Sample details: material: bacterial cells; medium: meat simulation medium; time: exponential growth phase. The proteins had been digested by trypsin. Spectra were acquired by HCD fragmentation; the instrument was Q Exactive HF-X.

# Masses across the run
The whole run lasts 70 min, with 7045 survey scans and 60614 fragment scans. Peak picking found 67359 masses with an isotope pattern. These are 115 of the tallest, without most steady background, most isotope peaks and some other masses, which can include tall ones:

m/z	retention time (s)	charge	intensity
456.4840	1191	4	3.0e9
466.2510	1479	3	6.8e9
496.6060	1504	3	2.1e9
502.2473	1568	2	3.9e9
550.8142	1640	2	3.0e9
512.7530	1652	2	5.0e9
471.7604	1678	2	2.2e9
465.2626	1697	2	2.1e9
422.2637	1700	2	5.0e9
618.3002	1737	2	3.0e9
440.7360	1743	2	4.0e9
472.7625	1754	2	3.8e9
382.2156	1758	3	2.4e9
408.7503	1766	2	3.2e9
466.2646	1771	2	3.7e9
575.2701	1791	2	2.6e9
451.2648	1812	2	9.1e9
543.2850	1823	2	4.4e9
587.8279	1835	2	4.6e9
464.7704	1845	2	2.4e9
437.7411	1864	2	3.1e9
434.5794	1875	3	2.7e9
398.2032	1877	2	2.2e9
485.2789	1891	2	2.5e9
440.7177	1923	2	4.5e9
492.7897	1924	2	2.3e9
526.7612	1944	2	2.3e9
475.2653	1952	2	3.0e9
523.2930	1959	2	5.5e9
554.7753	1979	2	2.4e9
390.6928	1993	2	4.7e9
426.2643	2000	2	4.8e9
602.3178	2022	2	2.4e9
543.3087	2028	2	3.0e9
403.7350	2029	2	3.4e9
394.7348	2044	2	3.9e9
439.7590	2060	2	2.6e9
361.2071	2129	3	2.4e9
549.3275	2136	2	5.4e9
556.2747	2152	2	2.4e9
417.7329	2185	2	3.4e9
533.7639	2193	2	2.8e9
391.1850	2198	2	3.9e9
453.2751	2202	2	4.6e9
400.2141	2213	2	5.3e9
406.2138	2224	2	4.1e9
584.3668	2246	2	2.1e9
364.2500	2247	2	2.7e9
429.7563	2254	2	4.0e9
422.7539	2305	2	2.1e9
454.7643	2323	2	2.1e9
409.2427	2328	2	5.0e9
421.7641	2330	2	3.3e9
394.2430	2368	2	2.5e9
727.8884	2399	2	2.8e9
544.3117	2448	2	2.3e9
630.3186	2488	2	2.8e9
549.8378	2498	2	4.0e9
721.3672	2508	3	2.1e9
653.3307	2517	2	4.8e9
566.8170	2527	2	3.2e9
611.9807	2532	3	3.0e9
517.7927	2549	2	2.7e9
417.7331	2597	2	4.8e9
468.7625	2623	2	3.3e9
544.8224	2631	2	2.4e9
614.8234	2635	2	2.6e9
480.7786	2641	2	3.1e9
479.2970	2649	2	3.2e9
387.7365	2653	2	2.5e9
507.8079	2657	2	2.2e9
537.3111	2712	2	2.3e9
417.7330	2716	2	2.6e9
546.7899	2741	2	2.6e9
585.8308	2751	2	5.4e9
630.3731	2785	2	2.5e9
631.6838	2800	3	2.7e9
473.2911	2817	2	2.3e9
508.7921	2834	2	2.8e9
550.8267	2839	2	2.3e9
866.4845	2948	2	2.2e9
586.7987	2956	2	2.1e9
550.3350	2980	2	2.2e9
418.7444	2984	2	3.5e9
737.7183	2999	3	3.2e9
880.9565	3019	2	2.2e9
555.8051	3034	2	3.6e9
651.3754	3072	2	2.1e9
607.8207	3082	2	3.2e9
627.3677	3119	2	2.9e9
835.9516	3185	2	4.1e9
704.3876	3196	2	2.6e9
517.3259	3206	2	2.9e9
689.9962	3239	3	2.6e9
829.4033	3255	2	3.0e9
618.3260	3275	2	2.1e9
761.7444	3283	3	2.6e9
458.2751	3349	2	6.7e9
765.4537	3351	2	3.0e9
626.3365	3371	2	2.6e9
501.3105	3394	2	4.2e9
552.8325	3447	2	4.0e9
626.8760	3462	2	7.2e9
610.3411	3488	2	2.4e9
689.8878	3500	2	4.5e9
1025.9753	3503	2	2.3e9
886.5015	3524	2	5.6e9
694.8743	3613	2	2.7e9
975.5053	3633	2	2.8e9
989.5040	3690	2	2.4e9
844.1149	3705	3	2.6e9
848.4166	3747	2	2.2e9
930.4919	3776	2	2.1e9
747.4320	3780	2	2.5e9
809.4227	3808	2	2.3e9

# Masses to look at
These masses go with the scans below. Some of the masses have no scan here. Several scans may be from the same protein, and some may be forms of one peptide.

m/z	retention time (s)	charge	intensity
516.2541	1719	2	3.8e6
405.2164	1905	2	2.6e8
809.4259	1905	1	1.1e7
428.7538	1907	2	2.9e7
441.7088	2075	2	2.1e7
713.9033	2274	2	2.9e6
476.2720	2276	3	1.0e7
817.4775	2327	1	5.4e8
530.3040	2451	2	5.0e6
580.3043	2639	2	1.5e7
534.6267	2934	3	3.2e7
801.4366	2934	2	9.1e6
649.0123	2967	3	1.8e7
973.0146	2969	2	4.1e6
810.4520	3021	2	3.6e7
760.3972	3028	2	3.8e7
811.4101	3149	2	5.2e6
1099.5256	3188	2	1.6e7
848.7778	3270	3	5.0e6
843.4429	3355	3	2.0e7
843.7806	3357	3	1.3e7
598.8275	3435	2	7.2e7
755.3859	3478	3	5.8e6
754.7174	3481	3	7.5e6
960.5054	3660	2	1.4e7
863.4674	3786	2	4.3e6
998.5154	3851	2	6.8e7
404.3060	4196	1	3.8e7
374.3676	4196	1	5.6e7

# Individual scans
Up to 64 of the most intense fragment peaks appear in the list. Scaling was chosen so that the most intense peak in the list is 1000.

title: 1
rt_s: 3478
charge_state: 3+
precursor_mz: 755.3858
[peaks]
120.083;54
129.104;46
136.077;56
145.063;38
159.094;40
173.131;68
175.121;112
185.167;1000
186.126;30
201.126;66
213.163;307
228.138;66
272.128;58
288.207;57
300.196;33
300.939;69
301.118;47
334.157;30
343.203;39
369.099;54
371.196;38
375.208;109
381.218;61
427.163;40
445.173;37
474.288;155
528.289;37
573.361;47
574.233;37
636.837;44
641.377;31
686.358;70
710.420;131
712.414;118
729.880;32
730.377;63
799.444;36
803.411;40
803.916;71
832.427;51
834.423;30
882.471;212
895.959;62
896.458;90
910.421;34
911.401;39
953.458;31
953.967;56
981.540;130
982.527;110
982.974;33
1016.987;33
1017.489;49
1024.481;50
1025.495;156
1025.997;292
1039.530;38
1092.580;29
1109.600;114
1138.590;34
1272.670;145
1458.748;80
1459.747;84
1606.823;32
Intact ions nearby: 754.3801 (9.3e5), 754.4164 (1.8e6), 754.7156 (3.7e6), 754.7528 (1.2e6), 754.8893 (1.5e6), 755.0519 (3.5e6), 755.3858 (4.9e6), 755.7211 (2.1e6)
Best match: VISGN[Deamidated]GQFWYQVGDHVWIR isolated at M+2
Reliability: 85%
Close rivals: VISGNGQ[Deamidated]FWYQVGDHVWIR isolated at M+2 [5%]
Source protein: MucBP domain-containing protein (C122C_1933, A0A9Q3XSS5)
Peaks accounted for (best match):
120.083 F immonium
136.077 Y immonium
145.063 internal SG
159.094 W immonium
173.131 internal IS-CO
175.121 y1
185.167 a2
201.126 internal IS
213.163 b2
228.138 internal QV
272.128 internal VGD
288.207 y2
300.196 b3
301.118 internal N[Deamidated]GQ
474.288 y3
573.361 y4
636.837 y10(2+)
710.420 y5
729.880 y11(2+)
730.377 y11(2+) iso1
803.411 y12(2+)
803.916 y12(2+) iso1
882.471 y7
895.959 y14(2+)
896.458 y14(2+) iso1
981.540 y8
1016.987 y17-NH3(2+)
1017.489 y17-NH3(2+) iso1
1025.495 y17(2+)
1025.997 y17(2+) iso1
1092.580 y9-NH3
1109.600 y9
1272.670 y10
1458.748 y11
1459.747 y11 iso1

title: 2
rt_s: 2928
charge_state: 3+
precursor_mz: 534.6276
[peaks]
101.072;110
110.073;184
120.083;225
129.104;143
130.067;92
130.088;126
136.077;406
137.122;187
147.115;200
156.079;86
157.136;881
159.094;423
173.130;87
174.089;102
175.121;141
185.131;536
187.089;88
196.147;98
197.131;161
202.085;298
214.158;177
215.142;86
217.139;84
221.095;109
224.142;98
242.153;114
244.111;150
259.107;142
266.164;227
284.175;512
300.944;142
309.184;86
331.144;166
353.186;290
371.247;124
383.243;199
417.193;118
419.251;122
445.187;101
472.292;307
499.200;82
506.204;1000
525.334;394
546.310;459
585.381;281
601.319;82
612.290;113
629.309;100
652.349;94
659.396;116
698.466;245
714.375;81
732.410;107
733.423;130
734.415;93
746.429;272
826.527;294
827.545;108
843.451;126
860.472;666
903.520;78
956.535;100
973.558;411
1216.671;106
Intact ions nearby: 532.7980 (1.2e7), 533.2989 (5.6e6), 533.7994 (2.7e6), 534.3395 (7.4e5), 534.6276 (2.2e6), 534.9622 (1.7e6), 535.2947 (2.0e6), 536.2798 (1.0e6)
Best match: LANSGWINSIYVHK
Reliability: 99%
Close rivals: none found
Source protein: MucBP domain-containing protein (C122C_1933, A0A9Q3XSS5)
Peaks accounted for:
110.073 H immonium
129.104 y1-H2O
130.088 y1-NH3
136.077 Y immonium
147.115 y1
157.136 a2
159.094 W immonium
174.089 internal NS-CO
185.131 b2
202.085 internal NS
244.111 internal GW
259.107 internal NSG
266.164 y2-H2O
284.175 y2
331.144 internal SGW
383.243 y3
445.187 internal NSGW
546.310 y4
601.319 a6
612.290 b6-NH3
629.309 b6
652.349 y11(2+)
659.396 y5
746.429 y6
843.451 y7-NH3
860.472 y7
956.535 y8-NH3
973.558 y8
1216.671 y10

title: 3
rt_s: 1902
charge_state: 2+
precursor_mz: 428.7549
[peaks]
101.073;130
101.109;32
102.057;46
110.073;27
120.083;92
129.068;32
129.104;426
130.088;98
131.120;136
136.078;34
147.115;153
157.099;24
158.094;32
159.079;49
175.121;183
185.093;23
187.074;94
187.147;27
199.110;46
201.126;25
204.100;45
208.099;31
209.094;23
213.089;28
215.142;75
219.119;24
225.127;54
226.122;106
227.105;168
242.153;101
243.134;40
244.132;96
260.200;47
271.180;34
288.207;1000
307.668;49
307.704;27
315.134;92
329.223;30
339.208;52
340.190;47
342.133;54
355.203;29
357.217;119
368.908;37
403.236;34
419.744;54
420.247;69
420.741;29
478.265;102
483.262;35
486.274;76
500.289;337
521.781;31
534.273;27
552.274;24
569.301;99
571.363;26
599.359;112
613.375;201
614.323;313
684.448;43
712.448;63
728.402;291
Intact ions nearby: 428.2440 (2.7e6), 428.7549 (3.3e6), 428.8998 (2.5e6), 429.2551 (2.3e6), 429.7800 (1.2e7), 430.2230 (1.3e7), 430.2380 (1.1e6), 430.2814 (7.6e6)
Best match: KDIPDLR
Reliability: 99%
Close rivals: none found
Source protein: Diaminopimelate decarboxylase (lysA, A0ABP2B7P8)
Peaks accounted for:
101.109 a1
158.094 y1-NH3
175.121 y1
185.093 internal PD-CO
213.089 internal PD
226.122 b2-H2O
227.105 b2-NH3
244.132 b2
271.180 y2-NH3
288.207 y2
329.223 a3
339.208 b3-H2O
340.190 b3-NH3
357.217 b3
403.236 y3
419.744 prec-H2O(2+)
483.262 y4-NH3
500.289 y4
552.274 b5-NH3
569.301 b5
613.375 y5
728.402 y6

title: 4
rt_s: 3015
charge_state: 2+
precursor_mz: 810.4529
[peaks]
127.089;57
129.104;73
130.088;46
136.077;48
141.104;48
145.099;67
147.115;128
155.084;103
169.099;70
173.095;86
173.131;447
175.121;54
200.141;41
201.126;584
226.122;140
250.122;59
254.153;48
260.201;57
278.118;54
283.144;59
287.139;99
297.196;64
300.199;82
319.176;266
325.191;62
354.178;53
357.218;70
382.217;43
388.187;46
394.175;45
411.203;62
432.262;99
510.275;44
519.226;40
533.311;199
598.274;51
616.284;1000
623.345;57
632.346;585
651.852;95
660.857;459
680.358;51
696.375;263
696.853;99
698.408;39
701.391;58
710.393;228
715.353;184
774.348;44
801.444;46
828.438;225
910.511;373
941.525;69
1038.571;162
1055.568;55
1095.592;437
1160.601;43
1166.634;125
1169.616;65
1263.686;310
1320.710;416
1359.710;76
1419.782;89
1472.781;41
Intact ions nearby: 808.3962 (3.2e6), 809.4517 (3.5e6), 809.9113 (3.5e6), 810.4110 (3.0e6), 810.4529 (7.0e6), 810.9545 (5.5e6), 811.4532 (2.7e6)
Best match: SIVGPAGQTLYTIGSR
Reliability: 99%
Close rivals: none found
Source protein: Diaminopimelate decarboxylase (lysA, A0ABP2B7P8)
Peaks accounted for:
127.089 internal GP-CO
136.077 Y immonium
141.104 internal PA-CO
155.084 internal GP
169.099 internal PA
173.131 a2
175.121 y1
201.126 b2
226.122 internal GPA
254.153 internal VGP
283.144 internal GPAG
287.139 internal GQT
300.199 b3
319.176 y3
325.191 internal VGPA
357.218 b4
432.262 y4
533.311 y5
623.345 y12-H2O(2+)
632.346 y12(2+)
651.852 y13-H2O(2+)
660.857 y13(2+)
696.375 y6
701.391 y14-H2O(2+)
710.393 b8
801.444 prec-H2O(2+)
910.511 y8
1038.571 y9
1095.592 y10
1166.634 y11
1263.686 y12
1320.710 y13
1419.782 y14

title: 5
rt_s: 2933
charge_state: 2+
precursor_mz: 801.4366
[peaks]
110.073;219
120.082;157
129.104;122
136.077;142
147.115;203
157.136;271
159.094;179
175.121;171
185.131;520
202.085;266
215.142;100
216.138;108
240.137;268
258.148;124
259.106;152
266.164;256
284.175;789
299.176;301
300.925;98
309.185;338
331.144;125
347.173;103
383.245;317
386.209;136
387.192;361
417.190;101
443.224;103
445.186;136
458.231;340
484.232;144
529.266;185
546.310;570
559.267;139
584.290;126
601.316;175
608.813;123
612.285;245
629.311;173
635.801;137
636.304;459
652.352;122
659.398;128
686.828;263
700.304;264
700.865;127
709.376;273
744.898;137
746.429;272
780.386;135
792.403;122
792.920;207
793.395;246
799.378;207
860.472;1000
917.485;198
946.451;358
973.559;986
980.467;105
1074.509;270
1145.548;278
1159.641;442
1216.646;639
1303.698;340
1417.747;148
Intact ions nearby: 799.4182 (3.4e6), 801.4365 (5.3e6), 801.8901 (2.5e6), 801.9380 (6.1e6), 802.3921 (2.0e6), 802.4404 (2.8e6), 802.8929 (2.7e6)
The same neutral mass as scan 2, at another charge and at about the same time. Recurring here: scan 2's y2, y3, y4, y5, y6, y7, y8 and y11(2+).
Best match: LANSGWINSIYVHK
Reliability: 99%
Close rivals: none found
Source protein: MucBP domain-containing protein (C122C_1933, A0A9Q3XSS5)
Peaks accounted for:
110.073 H immonium
129.104 y1-H2O
136.077 Y immonium
147.115 y1
157.136 a2
159.094 W immonium
185.131 b2
202.085 internal NS
259.106 internal NSG
266.164 y2-H2O
284.175 y2
299.176 b3
331.144 internal SGW
383.245 y3
386.209 b4
445.186 internal NSGW
546.310 y4
601.316 a6
612.285 b6-NH3
629.311 b6
652.352 y11(2+)
659.398 y5
700.865 y12-NH3(2+)
709.376 y12(2+)
744.898 y13(2+)
746.429 y6
792.920 prec-NH3(2+)
860.472 y7
973.559 y8
1159.641 y9
1303.698 y11
1417.747 y12

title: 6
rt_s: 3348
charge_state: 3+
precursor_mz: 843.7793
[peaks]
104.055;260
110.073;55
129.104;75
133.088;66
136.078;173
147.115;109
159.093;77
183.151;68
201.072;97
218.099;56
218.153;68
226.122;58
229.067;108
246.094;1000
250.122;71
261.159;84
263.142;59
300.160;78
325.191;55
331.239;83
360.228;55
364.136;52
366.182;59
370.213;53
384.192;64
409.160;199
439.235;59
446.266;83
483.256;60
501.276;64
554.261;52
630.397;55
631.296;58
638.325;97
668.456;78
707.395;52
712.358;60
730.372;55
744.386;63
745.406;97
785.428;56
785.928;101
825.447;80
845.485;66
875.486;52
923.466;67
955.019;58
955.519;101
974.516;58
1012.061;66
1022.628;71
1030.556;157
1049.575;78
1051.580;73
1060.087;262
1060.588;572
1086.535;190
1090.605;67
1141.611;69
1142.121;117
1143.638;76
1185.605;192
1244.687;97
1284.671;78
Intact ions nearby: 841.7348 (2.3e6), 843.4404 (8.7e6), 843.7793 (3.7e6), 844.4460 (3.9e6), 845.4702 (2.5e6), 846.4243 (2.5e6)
Best match: MNYPINTAQHLTIGEVDAIDLAK isolated at M+2
Reliability: 95%
Close rivals: none found
Source protein: Diaminopimelate decarboxylase (lysA, A0ABP2B7P8)
Peaks accounted for:
104.055 M immonium
110.073 H immonium
129.104 y1-H2O
136.078 Y immonium
147.115 y1
218.099 a2
218.153 y2
229.067 b2-NH3
246.094 b2
300.160 internal IGE
325.191 internal PIN
331.239 y3
409.160 b3
446.266 y4
955.019 y18(2+)
955.519 y9-H2O
1030.556 y10
1051.580 y20-NH3(2+)
1060.087 y20(2+)
1060.588 y20(2+) iso1
1141.611 y21(2+)
1142.121 y21(2+) iso1
1143.638 y11
1244.687 y12

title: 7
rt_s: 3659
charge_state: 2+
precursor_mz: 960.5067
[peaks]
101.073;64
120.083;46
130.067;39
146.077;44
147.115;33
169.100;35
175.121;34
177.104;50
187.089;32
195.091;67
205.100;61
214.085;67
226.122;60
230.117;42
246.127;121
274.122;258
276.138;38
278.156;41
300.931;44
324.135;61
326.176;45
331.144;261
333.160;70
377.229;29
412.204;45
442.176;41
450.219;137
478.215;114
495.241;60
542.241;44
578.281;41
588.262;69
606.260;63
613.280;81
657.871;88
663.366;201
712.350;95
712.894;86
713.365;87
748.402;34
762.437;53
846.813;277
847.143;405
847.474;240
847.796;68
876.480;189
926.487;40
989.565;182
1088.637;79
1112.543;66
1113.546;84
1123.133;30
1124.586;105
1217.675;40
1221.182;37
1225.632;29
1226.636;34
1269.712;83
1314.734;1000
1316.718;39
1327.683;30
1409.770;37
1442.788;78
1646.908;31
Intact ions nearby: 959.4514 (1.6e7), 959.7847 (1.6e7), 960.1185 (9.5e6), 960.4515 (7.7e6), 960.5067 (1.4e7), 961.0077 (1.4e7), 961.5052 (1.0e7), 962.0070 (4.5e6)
Best match: SWGFQPEVINVGGGFGIR
Reliability: 99%
Close rivals: none found
Source protein: Diaminopimelate decarboxylase (lysA, A0ABP2B7P8)
Peaks accounted for:
101.073 Q immonium
120.083 F immonium
175.121 y1
177.104 internal GF-CO
205.100 internal GF
226.122 internal QP
246.127 a2
274.122 b2
276.138 internal FQ
326.176 internal PEV
331.144 b3
333.160 internal GFQ
450.219 a4
478.215 b4
588.262 b5-H2O
657.871 y13(2+)
663.366 y7
712.894 y14-H2O(2+)
762.437 y8
876.480 y9
989.565 y10
1088.637 y11
1217.675 y12
1314.734 y13
1442.788 y14

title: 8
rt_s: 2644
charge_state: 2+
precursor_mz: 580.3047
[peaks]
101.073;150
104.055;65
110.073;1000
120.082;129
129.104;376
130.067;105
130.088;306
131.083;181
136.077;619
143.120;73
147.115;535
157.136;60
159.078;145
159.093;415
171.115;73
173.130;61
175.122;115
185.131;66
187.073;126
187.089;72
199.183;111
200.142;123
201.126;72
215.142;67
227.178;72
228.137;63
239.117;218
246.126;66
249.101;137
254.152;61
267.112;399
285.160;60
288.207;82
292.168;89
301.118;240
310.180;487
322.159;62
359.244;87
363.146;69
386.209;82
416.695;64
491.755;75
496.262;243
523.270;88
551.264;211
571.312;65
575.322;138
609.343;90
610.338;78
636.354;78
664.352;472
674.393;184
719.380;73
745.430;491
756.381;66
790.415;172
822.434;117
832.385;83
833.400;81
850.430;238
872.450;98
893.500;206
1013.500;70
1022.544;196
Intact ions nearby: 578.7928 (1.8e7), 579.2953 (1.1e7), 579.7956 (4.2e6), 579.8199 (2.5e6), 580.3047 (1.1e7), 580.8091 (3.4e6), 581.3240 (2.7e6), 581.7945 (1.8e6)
Best match: HENGLLWYK
Reliability: 99%
Close rivals: none found
Source protein: MucBP domain-containing protein (C122C_1933, A0A9Q3XSS5)
Peaks accounted for:
110.073 H immonium
129.104 y1-H2O
130.088 y1-NH3
136.077 Y immonium
143.120 internal GL-CO
147.115 y1
159.093 W immonium
171.115 internal GL
199.183 internal LL-CO
227.178 internal LL
239.117 a2
249.101 b2-H2O
267.112 b2
285.160 internal NGL
292.168 y2-H2O
310.180 y2
363.146 b3-H2O
496.262 y3
523.270 a5
551.264 b5
609.343 y4
636.354 a6
664.352 b6
822.434 a7
833.400 b7-NH3
850.430 b7
893.500 y7
1013.500 b8
1022.544 y8
Probably co-isolated: GENIAVTDALR/2 at m/z 579.82, with y1 175.122, b2 187.073, y2 288.207, b3 301.118, y3 359.244, y5 575.322, y6 674.393, y7 745.430

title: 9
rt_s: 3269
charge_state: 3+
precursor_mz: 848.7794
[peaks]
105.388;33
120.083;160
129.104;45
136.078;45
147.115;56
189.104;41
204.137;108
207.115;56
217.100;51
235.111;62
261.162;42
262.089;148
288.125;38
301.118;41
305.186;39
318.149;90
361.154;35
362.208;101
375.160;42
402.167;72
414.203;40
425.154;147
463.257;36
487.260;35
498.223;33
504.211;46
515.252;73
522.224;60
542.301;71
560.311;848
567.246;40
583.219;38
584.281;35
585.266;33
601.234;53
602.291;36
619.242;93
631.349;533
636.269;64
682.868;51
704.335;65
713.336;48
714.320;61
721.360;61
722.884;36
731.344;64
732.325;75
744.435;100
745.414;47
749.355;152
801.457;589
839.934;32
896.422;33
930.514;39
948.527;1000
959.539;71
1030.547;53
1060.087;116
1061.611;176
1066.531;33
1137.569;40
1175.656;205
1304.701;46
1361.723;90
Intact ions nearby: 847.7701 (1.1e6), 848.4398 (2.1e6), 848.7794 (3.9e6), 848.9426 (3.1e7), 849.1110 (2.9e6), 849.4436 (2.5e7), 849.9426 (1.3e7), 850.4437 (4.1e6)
Best match: M[Oxidation]NYPINTAQHLTIGEVDAIDLAK isolated at M+1
Reliability: 60%
Close rivals: none found
Source protein: Diaminopimelate decarboxylase (lysA, A0ABP2B7P8), if the peptide is right
Peaks accounted for:
129.104 y1-H2O
136.078 Y immonium
147.115 y1
262.089 b2
361.154 b3-CH4SO
425.154 b3
585.266 b10-NH3(2+)
745.414 y7
1030.547 y10
1060.087 y20(2+)

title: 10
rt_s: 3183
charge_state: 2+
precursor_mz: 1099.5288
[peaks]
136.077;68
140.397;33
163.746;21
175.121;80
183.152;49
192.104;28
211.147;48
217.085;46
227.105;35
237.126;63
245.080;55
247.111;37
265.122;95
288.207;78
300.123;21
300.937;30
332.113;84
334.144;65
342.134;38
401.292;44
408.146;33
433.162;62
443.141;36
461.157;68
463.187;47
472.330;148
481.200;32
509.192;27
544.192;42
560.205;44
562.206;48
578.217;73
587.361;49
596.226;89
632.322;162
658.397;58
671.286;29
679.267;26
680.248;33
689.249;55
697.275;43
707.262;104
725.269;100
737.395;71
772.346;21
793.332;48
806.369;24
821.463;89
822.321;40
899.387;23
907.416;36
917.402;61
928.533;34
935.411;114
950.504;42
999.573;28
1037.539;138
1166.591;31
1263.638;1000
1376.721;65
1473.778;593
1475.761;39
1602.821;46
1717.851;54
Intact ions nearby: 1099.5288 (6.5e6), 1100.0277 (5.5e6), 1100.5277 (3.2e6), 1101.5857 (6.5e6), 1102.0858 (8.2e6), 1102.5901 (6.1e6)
Best match: YTSEDEPLPESEYADAIIR
Reliability: 99%
Close rivals: none found
Source protein: Diaminopimelate decarboxylase (lysA, A0ABP2B7P8)
Peaks accounted for:
136.077 Y immonium
175.121 y1
183.152 internal PL-CO
211.147 internal PL
217.085 internal SE
227.105 internal EP
237.126 a2
245.080 internal ED
247.111 b2-H2O
265.122 b2
288.207 y2
332.113 internal SED
334.144 b3-H2O
342.134 internal DEP
401.292 y3
433.162 internal TSED
461.157 internal SEDE
463.187 b4-H2O
472.330 y4
481.200 b4
509.192 internal ESEY
578.217 b5-H2O
587.361 y5
596.226 b5
632.322 y11(2+)
658.397 y6
697.275 a6
707.262 b6-H2O
725.269 b6
737.395 y13(2+)
821.463 y7
822.321 b7
907.416 a8
917.402 b8-H2O
935.411 b8
950.504 y8
1037.539 y9
1166.591 y10
1263.638 y11
1376.721 y12
1473.778 y13
1602.821 y14
1717.851 y15

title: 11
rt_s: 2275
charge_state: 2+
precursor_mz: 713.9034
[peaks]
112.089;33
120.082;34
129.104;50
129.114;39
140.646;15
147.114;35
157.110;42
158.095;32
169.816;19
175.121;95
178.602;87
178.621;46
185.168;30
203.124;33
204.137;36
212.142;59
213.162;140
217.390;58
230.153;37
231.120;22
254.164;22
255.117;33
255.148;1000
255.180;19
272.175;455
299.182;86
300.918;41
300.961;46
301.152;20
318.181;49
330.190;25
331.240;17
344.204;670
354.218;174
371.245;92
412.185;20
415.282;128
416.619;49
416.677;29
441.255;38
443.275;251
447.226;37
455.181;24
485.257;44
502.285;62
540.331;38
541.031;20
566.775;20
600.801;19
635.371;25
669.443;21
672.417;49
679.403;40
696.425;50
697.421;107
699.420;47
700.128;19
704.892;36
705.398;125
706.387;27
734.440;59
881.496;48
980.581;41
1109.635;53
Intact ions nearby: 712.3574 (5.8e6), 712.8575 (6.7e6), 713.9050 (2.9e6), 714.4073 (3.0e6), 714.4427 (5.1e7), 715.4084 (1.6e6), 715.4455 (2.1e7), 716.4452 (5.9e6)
Best match: NPRPAVVFVENGK
Reliability: 90%
Close rivals: none found
Source protein: Diaminopimelate decarboxylase (lysA, A0ABP2B7P8)
Peaks accounted for:
112.089 R-NH3 immonium
120.082 F immonium
129.104 y1-H2O
129.114 R immonium
147.114 y1
204.137 y2
301.152 y3-NH3
318.181 y3
441.255 b8(2+)
447.226 y4
635.371 b6
704.892 prec-H2O(2+)
734.440 b7
980.581 b9

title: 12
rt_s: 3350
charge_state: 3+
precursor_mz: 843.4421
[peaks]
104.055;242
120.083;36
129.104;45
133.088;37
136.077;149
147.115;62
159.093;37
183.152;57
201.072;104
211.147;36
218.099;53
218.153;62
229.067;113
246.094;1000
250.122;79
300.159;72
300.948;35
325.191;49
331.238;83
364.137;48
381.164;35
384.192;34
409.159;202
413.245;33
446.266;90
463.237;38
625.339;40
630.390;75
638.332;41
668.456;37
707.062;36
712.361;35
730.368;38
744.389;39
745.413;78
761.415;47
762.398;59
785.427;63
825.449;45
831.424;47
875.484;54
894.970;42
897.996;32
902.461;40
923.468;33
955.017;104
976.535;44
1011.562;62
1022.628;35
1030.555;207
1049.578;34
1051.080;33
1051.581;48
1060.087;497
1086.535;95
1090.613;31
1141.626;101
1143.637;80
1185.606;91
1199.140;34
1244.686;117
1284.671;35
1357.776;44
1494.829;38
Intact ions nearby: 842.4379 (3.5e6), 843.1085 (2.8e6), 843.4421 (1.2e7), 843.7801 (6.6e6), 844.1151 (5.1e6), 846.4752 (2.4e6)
Best match: MNYPINTAQHLTIGEVDAIDLAK isolated at M+1
Reliability: 99%
Close rivals: none found
Source protein: Diaminopimelate decarboxylase (lysA, A0ABP2B7P8)
Peaks accounted for:
104.055 M immonium
129.104 y1-H2O
136.077 Y immonium
147.115 y1
183.152 internal PI-CO
211.147 internal PI
218.099 a2
218.153 y2
229.067 b2-NH3
246.094 b2
300.159 internal IGE
325.191 internal PIN
331.238 y3
381.164 a3
409.159 b3
413.245 internal AIDL
446.266 y4
625.339 internal PINTAQ
630.390 y6
707.062 y20(3+)
745.413 y7
761.415 y21(3+)
897.996 y17(2+)
955.017 y18(2+)
1011.562 y19(2+)
1030.555 y10
1051.080 y20-H2O(2+)
1051.581 y20-NH3(2+)
1060.087 y20(2+)
1141.626 y21(2+)
1143.637 y11
1244.686 y12
1357.776 y13
1494.829 y14

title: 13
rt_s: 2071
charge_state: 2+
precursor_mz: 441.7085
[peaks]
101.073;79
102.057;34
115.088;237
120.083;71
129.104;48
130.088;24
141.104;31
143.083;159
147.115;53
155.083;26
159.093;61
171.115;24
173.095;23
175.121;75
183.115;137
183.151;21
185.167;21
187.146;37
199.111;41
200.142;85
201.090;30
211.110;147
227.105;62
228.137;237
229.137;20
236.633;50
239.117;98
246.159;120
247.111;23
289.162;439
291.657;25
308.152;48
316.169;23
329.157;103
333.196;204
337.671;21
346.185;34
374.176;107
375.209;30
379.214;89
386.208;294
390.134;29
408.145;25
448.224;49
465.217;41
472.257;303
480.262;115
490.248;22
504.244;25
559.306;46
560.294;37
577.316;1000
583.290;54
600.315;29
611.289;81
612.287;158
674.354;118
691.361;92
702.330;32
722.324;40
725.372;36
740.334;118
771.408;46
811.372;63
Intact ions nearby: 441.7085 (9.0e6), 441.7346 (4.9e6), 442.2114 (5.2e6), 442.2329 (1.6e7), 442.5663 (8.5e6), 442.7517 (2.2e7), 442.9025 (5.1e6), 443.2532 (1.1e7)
Best match: AAEYDWK
Reliability: 99%
Close rivals: none found
Source protein: Diaminopimelate decarboxylase (lysA, A0ABP2B7P8)
Peaks accounted for:
102.057 E immonium
115.088 a2
129.104 y1-H2O
130.088 y1-NH3
143.083 b2
147.115 y1
159.093 W immonium
316.169 y2-NH3
333.196 y2
448.224 y3
611.289 y4
722.324 y5-H2O
740.334 y5
811.372 y6
Probably co-isolated: THPEFIQPEAR/3 at m/z 442.23, with y1 175.121, b2 239.117, y2 246.159, b4 465.217, y4 472.257, y5 600.315, b5 612.287, b6 725.372

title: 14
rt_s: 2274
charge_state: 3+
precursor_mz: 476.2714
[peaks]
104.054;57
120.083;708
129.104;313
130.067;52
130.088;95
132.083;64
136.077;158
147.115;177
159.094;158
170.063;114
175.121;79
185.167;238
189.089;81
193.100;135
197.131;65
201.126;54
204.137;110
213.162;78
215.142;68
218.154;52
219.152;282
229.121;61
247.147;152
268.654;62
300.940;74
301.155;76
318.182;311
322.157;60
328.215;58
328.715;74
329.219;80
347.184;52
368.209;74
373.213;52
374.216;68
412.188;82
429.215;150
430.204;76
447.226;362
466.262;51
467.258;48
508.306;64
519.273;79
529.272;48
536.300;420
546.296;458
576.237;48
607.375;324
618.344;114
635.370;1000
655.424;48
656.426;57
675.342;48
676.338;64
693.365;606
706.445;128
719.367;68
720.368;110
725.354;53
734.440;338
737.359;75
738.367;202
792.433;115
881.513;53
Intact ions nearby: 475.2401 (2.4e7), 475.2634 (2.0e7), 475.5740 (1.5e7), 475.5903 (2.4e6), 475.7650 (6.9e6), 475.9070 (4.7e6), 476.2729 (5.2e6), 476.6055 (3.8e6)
Same neutral mass as scan 11, in a different charge state and at about the same time. Shared peaks include scan 11's b6, b7, y1, y2, y3 and y4.
Best match: NPRPAVVFVENGK
Reliability: 99%
Close rivals: none found
Source protein: Diaminopimelate decarboxylase (lysA, A0ABP2B7P8)
Peaks accounted for:
120.083 F immonium
129.104 y1-H2O
130.088 y1-NH3
147.115 y1
201.126 internal VE-CO
204.137 y2
219.152 internal VF-CO
229.121 internal VE
247.147 internal VF
268.654 b5(2+)
301.155 y3-NH3
318.182 y3
347.184 y6(2+)
368.209 b3
429.215 y4-H2O
447.226 y4
508.306 a5
519.273 b5-NH3
529.272 y5-NH3
536.300 b5
546.296 y5
607.375 a6
618.344 b6-NH3
635.370 b6
676.338 y6-NH3
693.365 y6
706.445 a7
734.440 b7
792.433 y7
881.513 b8

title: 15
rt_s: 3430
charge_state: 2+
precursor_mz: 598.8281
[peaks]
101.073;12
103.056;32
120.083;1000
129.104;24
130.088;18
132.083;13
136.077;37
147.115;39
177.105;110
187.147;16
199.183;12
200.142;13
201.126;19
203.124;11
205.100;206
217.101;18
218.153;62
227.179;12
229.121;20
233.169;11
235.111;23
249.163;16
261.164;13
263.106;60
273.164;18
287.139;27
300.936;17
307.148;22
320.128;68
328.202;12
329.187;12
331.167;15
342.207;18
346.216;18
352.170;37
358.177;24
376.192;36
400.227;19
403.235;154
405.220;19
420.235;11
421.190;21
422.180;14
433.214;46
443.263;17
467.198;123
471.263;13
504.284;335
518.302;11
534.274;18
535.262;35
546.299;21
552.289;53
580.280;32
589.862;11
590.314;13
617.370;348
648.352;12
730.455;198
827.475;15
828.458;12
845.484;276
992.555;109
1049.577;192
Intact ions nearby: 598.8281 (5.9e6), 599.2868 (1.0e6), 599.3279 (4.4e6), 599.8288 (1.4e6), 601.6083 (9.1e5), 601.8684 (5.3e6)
Best match: FGFDLLTGQAK
Reliability: 99%
Close rivals: none found
Source protein: Diaminopimelate decarboxylase (lysA, A0ABP2B7P8)
Peaks accounted for:
101.073 Q immonium
120.083 F immonium
129.104 y1-H2O
130.088 y1-NH3
147.115 y1
177.105 a2
199.183 internal LL-CO
200.142 y2-H2O
201.126 y2-NH3
205.100 b2
218.153 y2
227.179 internal LL
229.121 internal DL
235.111 internal FD-CO
263.106 internal FD
287.139 internal TGQ
320.128 internal GFD
328.202 y3-H2O
329.187 y3-NH3
342.207 internal DLL
346.216 y3
352.170 b3
358.177 internal TGQA
376.192 internal FDL
400.227 internal LTGQ
403.235 y4
433.214 internal GFDL
467.198 b4
504.284 y5
552.289 a5
580.280 b5
590.314 prec-NH3(2+)
617.370 y6
730.455 y7
827.475 y8-H2O
828.458 y8-NH3
845.484 y8
992.555 y9
1049.577 y10

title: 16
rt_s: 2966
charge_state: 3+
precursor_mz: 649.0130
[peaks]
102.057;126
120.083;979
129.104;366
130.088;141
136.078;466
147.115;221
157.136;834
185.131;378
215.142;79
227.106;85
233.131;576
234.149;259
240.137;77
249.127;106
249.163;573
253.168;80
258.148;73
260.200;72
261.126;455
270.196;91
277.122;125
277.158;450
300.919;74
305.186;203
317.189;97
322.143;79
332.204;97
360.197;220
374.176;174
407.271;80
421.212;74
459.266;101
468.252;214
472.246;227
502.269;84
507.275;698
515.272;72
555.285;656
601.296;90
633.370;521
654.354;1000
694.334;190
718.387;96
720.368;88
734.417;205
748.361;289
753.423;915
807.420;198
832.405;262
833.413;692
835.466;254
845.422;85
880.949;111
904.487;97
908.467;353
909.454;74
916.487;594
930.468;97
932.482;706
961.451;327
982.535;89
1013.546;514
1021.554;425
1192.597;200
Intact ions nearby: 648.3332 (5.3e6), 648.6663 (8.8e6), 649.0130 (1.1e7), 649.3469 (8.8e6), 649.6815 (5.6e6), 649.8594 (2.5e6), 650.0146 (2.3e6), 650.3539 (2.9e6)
Best match: AIFEKEDVPYVVSYASK
Reliability: 99%
Close rivals: none found
Source protein: Diaminopimelate decarboxylase (lysA, A0ABP2B7P8)
Peaks accounted for:
102.057 E immonium
120.083 F immonium
129.104 y1-H2O
130.088 y1-NH3
136.078 Y immonium
147.115 y1
157.136 a2
185.131 b2
233.131 internal PY-CO
234.149 y2
240.137 internal EK-H2O
249.127 internal FE-CO
258.148 internal EK
261.126 internal PY
277.122 internal FE
305.186 y3
322.143 internal SYA
332.204 b3
360.197 internal VPY
421.212 internal VSYA
459.266 internal VPYV
468.252 y4
472.246 internal KEDV
507.275 y9(2+)
515.272 b9(2+)
555.285 y5
654.354 y6
718.387 b6
753.423 y7
807.420 y14(2+)
833.413 b7
880.949 y15(2+)
904.487 a8
916.487 y8
932.482 b8
1013.546 y9
1192.597 b10

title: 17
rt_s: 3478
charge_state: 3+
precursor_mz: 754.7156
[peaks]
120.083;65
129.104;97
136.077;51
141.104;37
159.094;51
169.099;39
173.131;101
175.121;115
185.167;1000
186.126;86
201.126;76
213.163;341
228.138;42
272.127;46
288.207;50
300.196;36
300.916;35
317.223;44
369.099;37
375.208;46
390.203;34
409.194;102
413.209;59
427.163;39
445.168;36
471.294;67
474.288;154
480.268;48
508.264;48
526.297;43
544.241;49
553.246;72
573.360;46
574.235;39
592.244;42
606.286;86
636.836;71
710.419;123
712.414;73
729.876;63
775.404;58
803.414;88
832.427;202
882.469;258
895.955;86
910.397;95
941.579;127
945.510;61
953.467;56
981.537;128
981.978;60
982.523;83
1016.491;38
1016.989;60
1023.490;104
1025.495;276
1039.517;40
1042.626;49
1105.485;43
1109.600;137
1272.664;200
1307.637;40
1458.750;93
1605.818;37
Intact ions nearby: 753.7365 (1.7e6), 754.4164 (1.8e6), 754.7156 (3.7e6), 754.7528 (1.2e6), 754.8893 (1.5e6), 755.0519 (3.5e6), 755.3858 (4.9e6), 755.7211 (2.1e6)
Best match: VISGN[Deamidated]GQFWYQVGDHVWIR
Reliability: 99%
Close rivals: none found
Source protein: MucBP domain-containing protein (C122C_1933, A0A9Q3XSS5)
Peaks accounted for:
120.083 F immonium
136.077 Y immonium
159.094 W immonium
173.131 internal IS-CO
175.121 y1
185.167 a2
201.126 internal IS
213.163 b2
228.138 internal QV
272.127 internal VGD
288.207 y2
300.196 b3
474.288 y3
573.360 y4
636.836 y10(2+)
710.419 y5
729.876 y11(2+)
803.414 y12(2+)
882.469 y7
895.955 y14(2+)
953.467 y15(2+)
981.537 y8
981.978 y16(2+)
1016.491 y17-H2O(2+)
1016.989 y17-NH3(2+)
1025.495 y17(2+)
1109.600 y9
1272.664 y10
1458.750 y11
1605.818 y12

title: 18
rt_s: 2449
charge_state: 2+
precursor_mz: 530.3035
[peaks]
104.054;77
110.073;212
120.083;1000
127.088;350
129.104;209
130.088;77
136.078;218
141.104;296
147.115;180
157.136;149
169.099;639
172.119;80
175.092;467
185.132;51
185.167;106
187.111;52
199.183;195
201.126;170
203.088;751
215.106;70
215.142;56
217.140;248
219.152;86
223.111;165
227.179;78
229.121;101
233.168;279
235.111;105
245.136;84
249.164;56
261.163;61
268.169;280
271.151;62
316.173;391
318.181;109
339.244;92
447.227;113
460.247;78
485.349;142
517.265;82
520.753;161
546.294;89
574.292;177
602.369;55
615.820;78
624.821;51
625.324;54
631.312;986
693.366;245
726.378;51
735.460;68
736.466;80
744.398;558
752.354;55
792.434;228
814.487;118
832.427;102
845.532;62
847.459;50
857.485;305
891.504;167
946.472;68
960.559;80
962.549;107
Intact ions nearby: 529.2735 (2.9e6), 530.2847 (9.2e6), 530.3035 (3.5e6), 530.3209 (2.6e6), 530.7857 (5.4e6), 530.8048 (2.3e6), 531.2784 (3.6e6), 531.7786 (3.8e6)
Against scan 11, the neutral mass is about 367.20 Da lighter. Shared peaks include that scan's y1, y3 and y4. Shifted by that mass: scan 11's b6 to 268.169 (b3 here).
Best match: PAVVFVENGK
Reliability: 99%
Close rivals: none found
Source protein: Diaminopimelate decarboxylase (lysA, A0ABP2B7P8)
Peaks accounted for:
120.083 F immonium
129.104 y1-H2O
130.088 y1-NH3
141.104 a2
147.115 y1
169.099 b2
187.111 y2-NH3
268.169 b3
318.181 y3
447.227 y4
546.294 y5
693.366 y6
792.434 y7
891.504 y8
962.549 y9

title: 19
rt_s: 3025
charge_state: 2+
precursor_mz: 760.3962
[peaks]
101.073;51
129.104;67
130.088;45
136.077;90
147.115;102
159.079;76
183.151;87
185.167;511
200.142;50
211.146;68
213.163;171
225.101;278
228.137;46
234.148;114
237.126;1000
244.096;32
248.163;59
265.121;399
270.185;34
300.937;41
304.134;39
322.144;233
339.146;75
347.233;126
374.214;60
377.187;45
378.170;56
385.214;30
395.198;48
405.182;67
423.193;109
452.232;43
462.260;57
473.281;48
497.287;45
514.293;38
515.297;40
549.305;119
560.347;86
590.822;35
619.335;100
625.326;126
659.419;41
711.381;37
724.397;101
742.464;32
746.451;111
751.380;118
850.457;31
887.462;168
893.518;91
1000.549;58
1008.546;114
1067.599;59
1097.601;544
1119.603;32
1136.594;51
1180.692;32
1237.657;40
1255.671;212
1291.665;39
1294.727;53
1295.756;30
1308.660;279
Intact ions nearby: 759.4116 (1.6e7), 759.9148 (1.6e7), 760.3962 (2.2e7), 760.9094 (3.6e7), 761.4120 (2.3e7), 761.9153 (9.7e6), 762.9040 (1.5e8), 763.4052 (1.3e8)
Best match: TYGTPLYVYDVTK
Reliability: 99%
Close rivals: none found
Source protein: Diaminopimelate decarboxylase (lysA, A0ABP2B7P8)
Peaks accounted for:
129.104 y1-H2O
130.088 y1-NH3
136.077 Y immonium
147.115 y1
159.079 internal GT
183.151 internal PL-CO
211.146 internal PL
237.126 a2
248.163 y2
265.121 b2
304.134 b3-H2O
322.144 b3
347.233 y3
374.214 internal PLY
378.170 internal VYD
395.198 a4
405.182 b4-H2O
423.193 b4
462.260 y4
473.281 internal PLYV
549.305 y9(2+)
590.822 y10-H2O(2+)
619.335 y11-H2O(2+)
625.326 y5
724.397 y6
751.380 internal PLYVYD
887.462 y7
1000.549 y8
1097.601 y9
1237.657 y11-H2O
1255.671 y11
Probably co-isolated: VIGDQDFSVNVISK/2 at m/z 760.91, with b2 213.163, y2 234.148, b3 270.185, b4 385.214, y5 560.347, y6 659.419, y7 746.451, y8 893.518, y9 1008.546, y12 1308.660

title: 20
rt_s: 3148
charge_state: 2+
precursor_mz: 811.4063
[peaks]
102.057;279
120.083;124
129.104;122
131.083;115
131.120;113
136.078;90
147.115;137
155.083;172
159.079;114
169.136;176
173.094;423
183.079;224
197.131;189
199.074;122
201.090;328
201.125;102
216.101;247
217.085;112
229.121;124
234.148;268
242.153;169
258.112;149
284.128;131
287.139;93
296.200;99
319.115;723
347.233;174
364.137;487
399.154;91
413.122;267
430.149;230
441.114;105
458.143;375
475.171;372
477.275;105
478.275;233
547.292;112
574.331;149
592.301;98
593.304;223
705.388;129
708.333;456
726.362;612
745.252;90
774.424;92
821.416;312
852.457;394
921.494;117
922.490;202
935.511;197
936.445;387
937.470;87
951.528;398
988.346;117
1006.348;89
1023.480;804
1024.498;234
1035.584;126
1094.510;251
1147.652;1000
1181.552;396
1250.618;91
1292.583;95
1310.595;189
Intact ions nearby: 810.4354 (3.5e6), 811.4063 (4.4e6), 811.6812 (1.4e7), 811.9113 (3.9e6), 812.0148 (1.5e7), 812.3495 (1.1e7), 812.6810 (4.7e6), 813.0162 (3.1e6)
Best match: unidentified

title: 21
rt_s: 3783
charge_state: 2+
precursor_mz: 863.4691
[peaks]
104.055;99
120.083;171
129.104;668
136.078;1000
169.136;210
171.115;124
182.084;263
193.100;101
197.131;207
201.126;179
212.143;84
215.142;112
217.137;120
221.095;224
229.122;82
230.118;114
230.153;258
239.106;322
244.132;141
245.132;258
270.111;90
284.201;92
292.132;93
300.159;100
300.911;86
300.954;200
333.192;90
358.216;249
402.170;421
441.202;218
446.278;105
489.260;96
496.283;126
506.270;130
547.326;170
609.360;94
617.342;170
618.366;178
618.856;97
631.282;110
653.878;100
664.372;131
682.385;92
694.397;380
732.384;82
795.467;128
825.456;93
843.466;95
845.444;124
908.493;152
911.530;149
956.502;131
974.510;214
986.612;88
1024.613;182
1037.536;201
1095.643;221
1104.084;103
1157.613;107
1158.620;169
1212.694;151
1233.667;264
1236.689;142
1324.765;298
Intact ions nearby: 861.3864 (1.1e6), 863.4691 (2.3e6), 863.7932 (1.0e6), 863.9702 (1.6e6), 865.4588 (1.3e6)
Best match: TKPGDILSVLATGAYGY
Reliability: 90%
Close rivals: none found
Source protein: a variant or close relative of Diaminopimelate decarboxylase (lysA, A0ABP2B7P8)
Peaks accounted for:
136.078 Y immonium
182.084 y1
212.143 b2-H2O
221.095 y2-H2O
230.118 internal ATG
230.153 b2
239.106 y2
270.111 internal PGD
284.201 internal VLA
292.132 internal GAY
402.170 y3
496.283 internal PGDIL
618.366 b13-H2O(2+)
618.856 b13-NH3(2+)
631.282 y6
653.878 b14-H2O(2+)
911.530 b9
1024.613 b10
1095.643 b11
1236.689 b13-NH3
1324.765 b14

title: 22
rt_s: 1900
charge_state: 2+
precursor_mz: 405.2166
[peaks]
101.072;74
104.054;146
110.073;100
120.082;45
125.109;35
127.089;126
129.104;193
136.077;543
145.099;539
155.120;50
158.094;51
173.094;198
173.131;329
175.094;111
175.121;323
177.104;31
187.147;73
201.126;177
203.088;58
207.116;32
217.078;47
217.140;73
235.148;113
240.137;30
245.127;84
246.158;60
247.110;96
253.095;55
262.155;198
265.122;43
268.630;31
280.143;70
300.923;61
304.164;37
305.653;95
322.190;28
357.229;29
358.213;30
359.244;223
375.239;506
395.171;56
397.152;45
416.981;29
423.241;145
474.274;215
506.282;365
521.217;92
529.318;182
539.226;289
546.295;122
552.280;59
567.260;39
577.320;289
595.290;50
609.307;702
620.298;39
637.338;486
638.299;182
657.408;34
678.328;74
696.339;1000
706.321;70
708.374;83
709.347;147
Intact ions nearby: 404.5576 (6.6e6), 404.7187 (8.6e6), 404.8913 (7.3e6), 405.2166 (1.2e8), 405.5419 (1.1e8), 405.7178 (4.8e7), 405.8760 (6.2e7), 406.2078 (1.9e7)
Best match: TAYDIAR
Reliability: 95%
Close rivals: none found
Source protein: a variant or close relative of Diaminopimelate decarboxylase (lysA, A0ABP2B7P8)
Peaks accounted for:
136.077 Y immonium
145.099 a2
158.094 y1-NH3
173.094 b2
175.121 y1
246.158 y2
359.244 y3
474.274 y4
637.338 y5
708.374 y6

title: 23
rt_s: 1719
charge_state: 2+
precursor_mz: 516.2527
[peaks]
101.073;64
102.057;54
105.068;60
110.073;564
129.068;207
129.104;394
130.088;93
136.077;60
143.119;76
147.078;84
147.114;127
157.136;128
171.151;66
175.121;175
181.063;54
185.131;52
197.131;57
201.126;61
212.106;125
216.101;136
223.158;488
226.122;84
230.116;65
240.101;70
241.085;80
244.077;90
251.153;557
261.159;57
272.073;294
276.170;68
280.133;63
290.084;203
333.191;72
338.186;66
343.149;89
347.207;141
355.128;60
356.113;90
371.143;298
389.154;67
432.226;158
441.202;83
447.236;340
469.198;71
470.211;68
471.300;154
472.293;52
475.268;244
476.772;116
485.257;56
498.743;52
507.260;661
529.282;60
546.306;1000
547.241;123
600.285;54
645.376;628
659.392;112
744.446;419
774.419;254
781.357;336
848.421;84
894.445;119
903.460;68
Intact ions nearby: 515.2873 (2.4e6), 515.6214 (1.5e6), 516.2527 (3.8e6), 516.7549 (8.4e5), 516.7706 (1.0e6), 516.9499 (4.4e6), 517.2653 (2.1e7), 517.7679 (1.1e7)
Best match: HLSFN[Deamidated]GNNK
Reliability: 99%
Close rivals: none found
Source protein: Diaminopimelate decarboxylase (lysA, A0ABP2B7P8)
Peaks accounted for:
110.073 H immonium
129.104 y1-H2O
130.088 y1-NH3
147.114 y1
223.158 a2
251.153 b2
261.159 y2
338.186 b3
432.226 y4
485.257 b4
600.285 b5
781.357 y7
894.445 y8

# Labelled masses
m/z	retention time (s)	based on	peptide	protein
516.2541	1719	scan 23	HLSFN[Deamidated]GNNK	lysA
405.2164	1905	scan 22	TAYDIAR	a variant or close relative of lysA
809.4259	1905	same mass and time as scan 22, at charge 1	TAYDIAR	a variant or close relative of lysA
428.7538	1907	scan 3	KDIPDLR	lysA
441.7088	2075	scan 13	AAEYDWK	lysA
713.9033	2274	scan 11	NPRPAVVFVENGK	lysA
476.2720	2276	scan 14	NPRPAVVFVENGK	lysA
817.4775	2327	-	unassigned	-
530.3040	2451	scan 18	PAVVFVENGK	lysA
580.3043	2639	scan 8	HENGLLWYK	MucBP domain-containing protein (A0A9Q3XSS5)
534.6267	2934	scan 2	LANSGWINSIYVHK	MucBP domain-containing protein (A0A9Q3XSS5)
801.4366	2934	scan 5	LANSGWINSIYVHK	MucBP domain-containing protein (A0A9Q3XSS5)
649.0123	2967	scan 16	AIFEKEDVPYVVSYASK	lysA
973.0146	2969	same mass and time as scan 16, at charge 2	AIFEKEDVPYVVSYASK	lysA
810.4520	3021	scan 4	SIVGPAGQTLYTIGSR	lysA
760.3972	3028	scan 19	TYGTPLYVYDVTK	lysA
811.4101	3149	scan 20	unassigned	-
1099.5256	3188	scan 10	YTSEDEPLPESEYADAIIR	lysA
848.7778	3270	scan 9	M[Oxidation]NYPINTAQHLTIGEVDAIDLAK isolated at M+1 (uncertain)	lysA, if the peptide is right
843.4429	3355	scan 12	MNYPINTAQHLTIGEVDAIDLAK isolated at M+1	lysA
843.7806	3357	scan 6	MNYPINTAQHLTIGEVDAIDLAK isolated at M+2	lysA
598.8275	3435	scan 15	FGFDLLTGQAK	lysA
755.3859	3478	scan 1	VISGN[Deamidated]GQFWYQVGDHVWIR isolated at M+2	MucBP domain-containing protein (A0A9Q3XSS5)
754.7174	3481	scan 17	VISGN[Deamidated]GQFWYQVGDHVWIR	MucBP domain-containing protein (A0A9Q3XSS5)
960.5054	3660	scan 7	SWGFQPEVINVGGGFGIR	lysA
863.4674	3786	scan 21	TKPGDILSVLATGAYGY	a variant or close relative of lysA
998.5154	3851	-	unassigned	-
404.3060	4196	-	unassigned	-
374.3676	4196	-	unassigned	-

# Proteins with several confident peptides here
- Scans 1, 2, 5, 8 and 17: 3 peptides of MucBP domain-containing protein (C122C_1933, A0A9Q3XSS5). These scans cover residues 117-135 and 206-228 of its 229 residues.
- Scans 3, 4, 6, 7, 10, 11, 12, 13, 14, 15, 16, 18, 19, 21, 22 and 23: 14 peptides of Diaminopimelate decarboxylase (lysA, A0ABP2B7P8) or of its close relatives. Scan 9 may belong here too.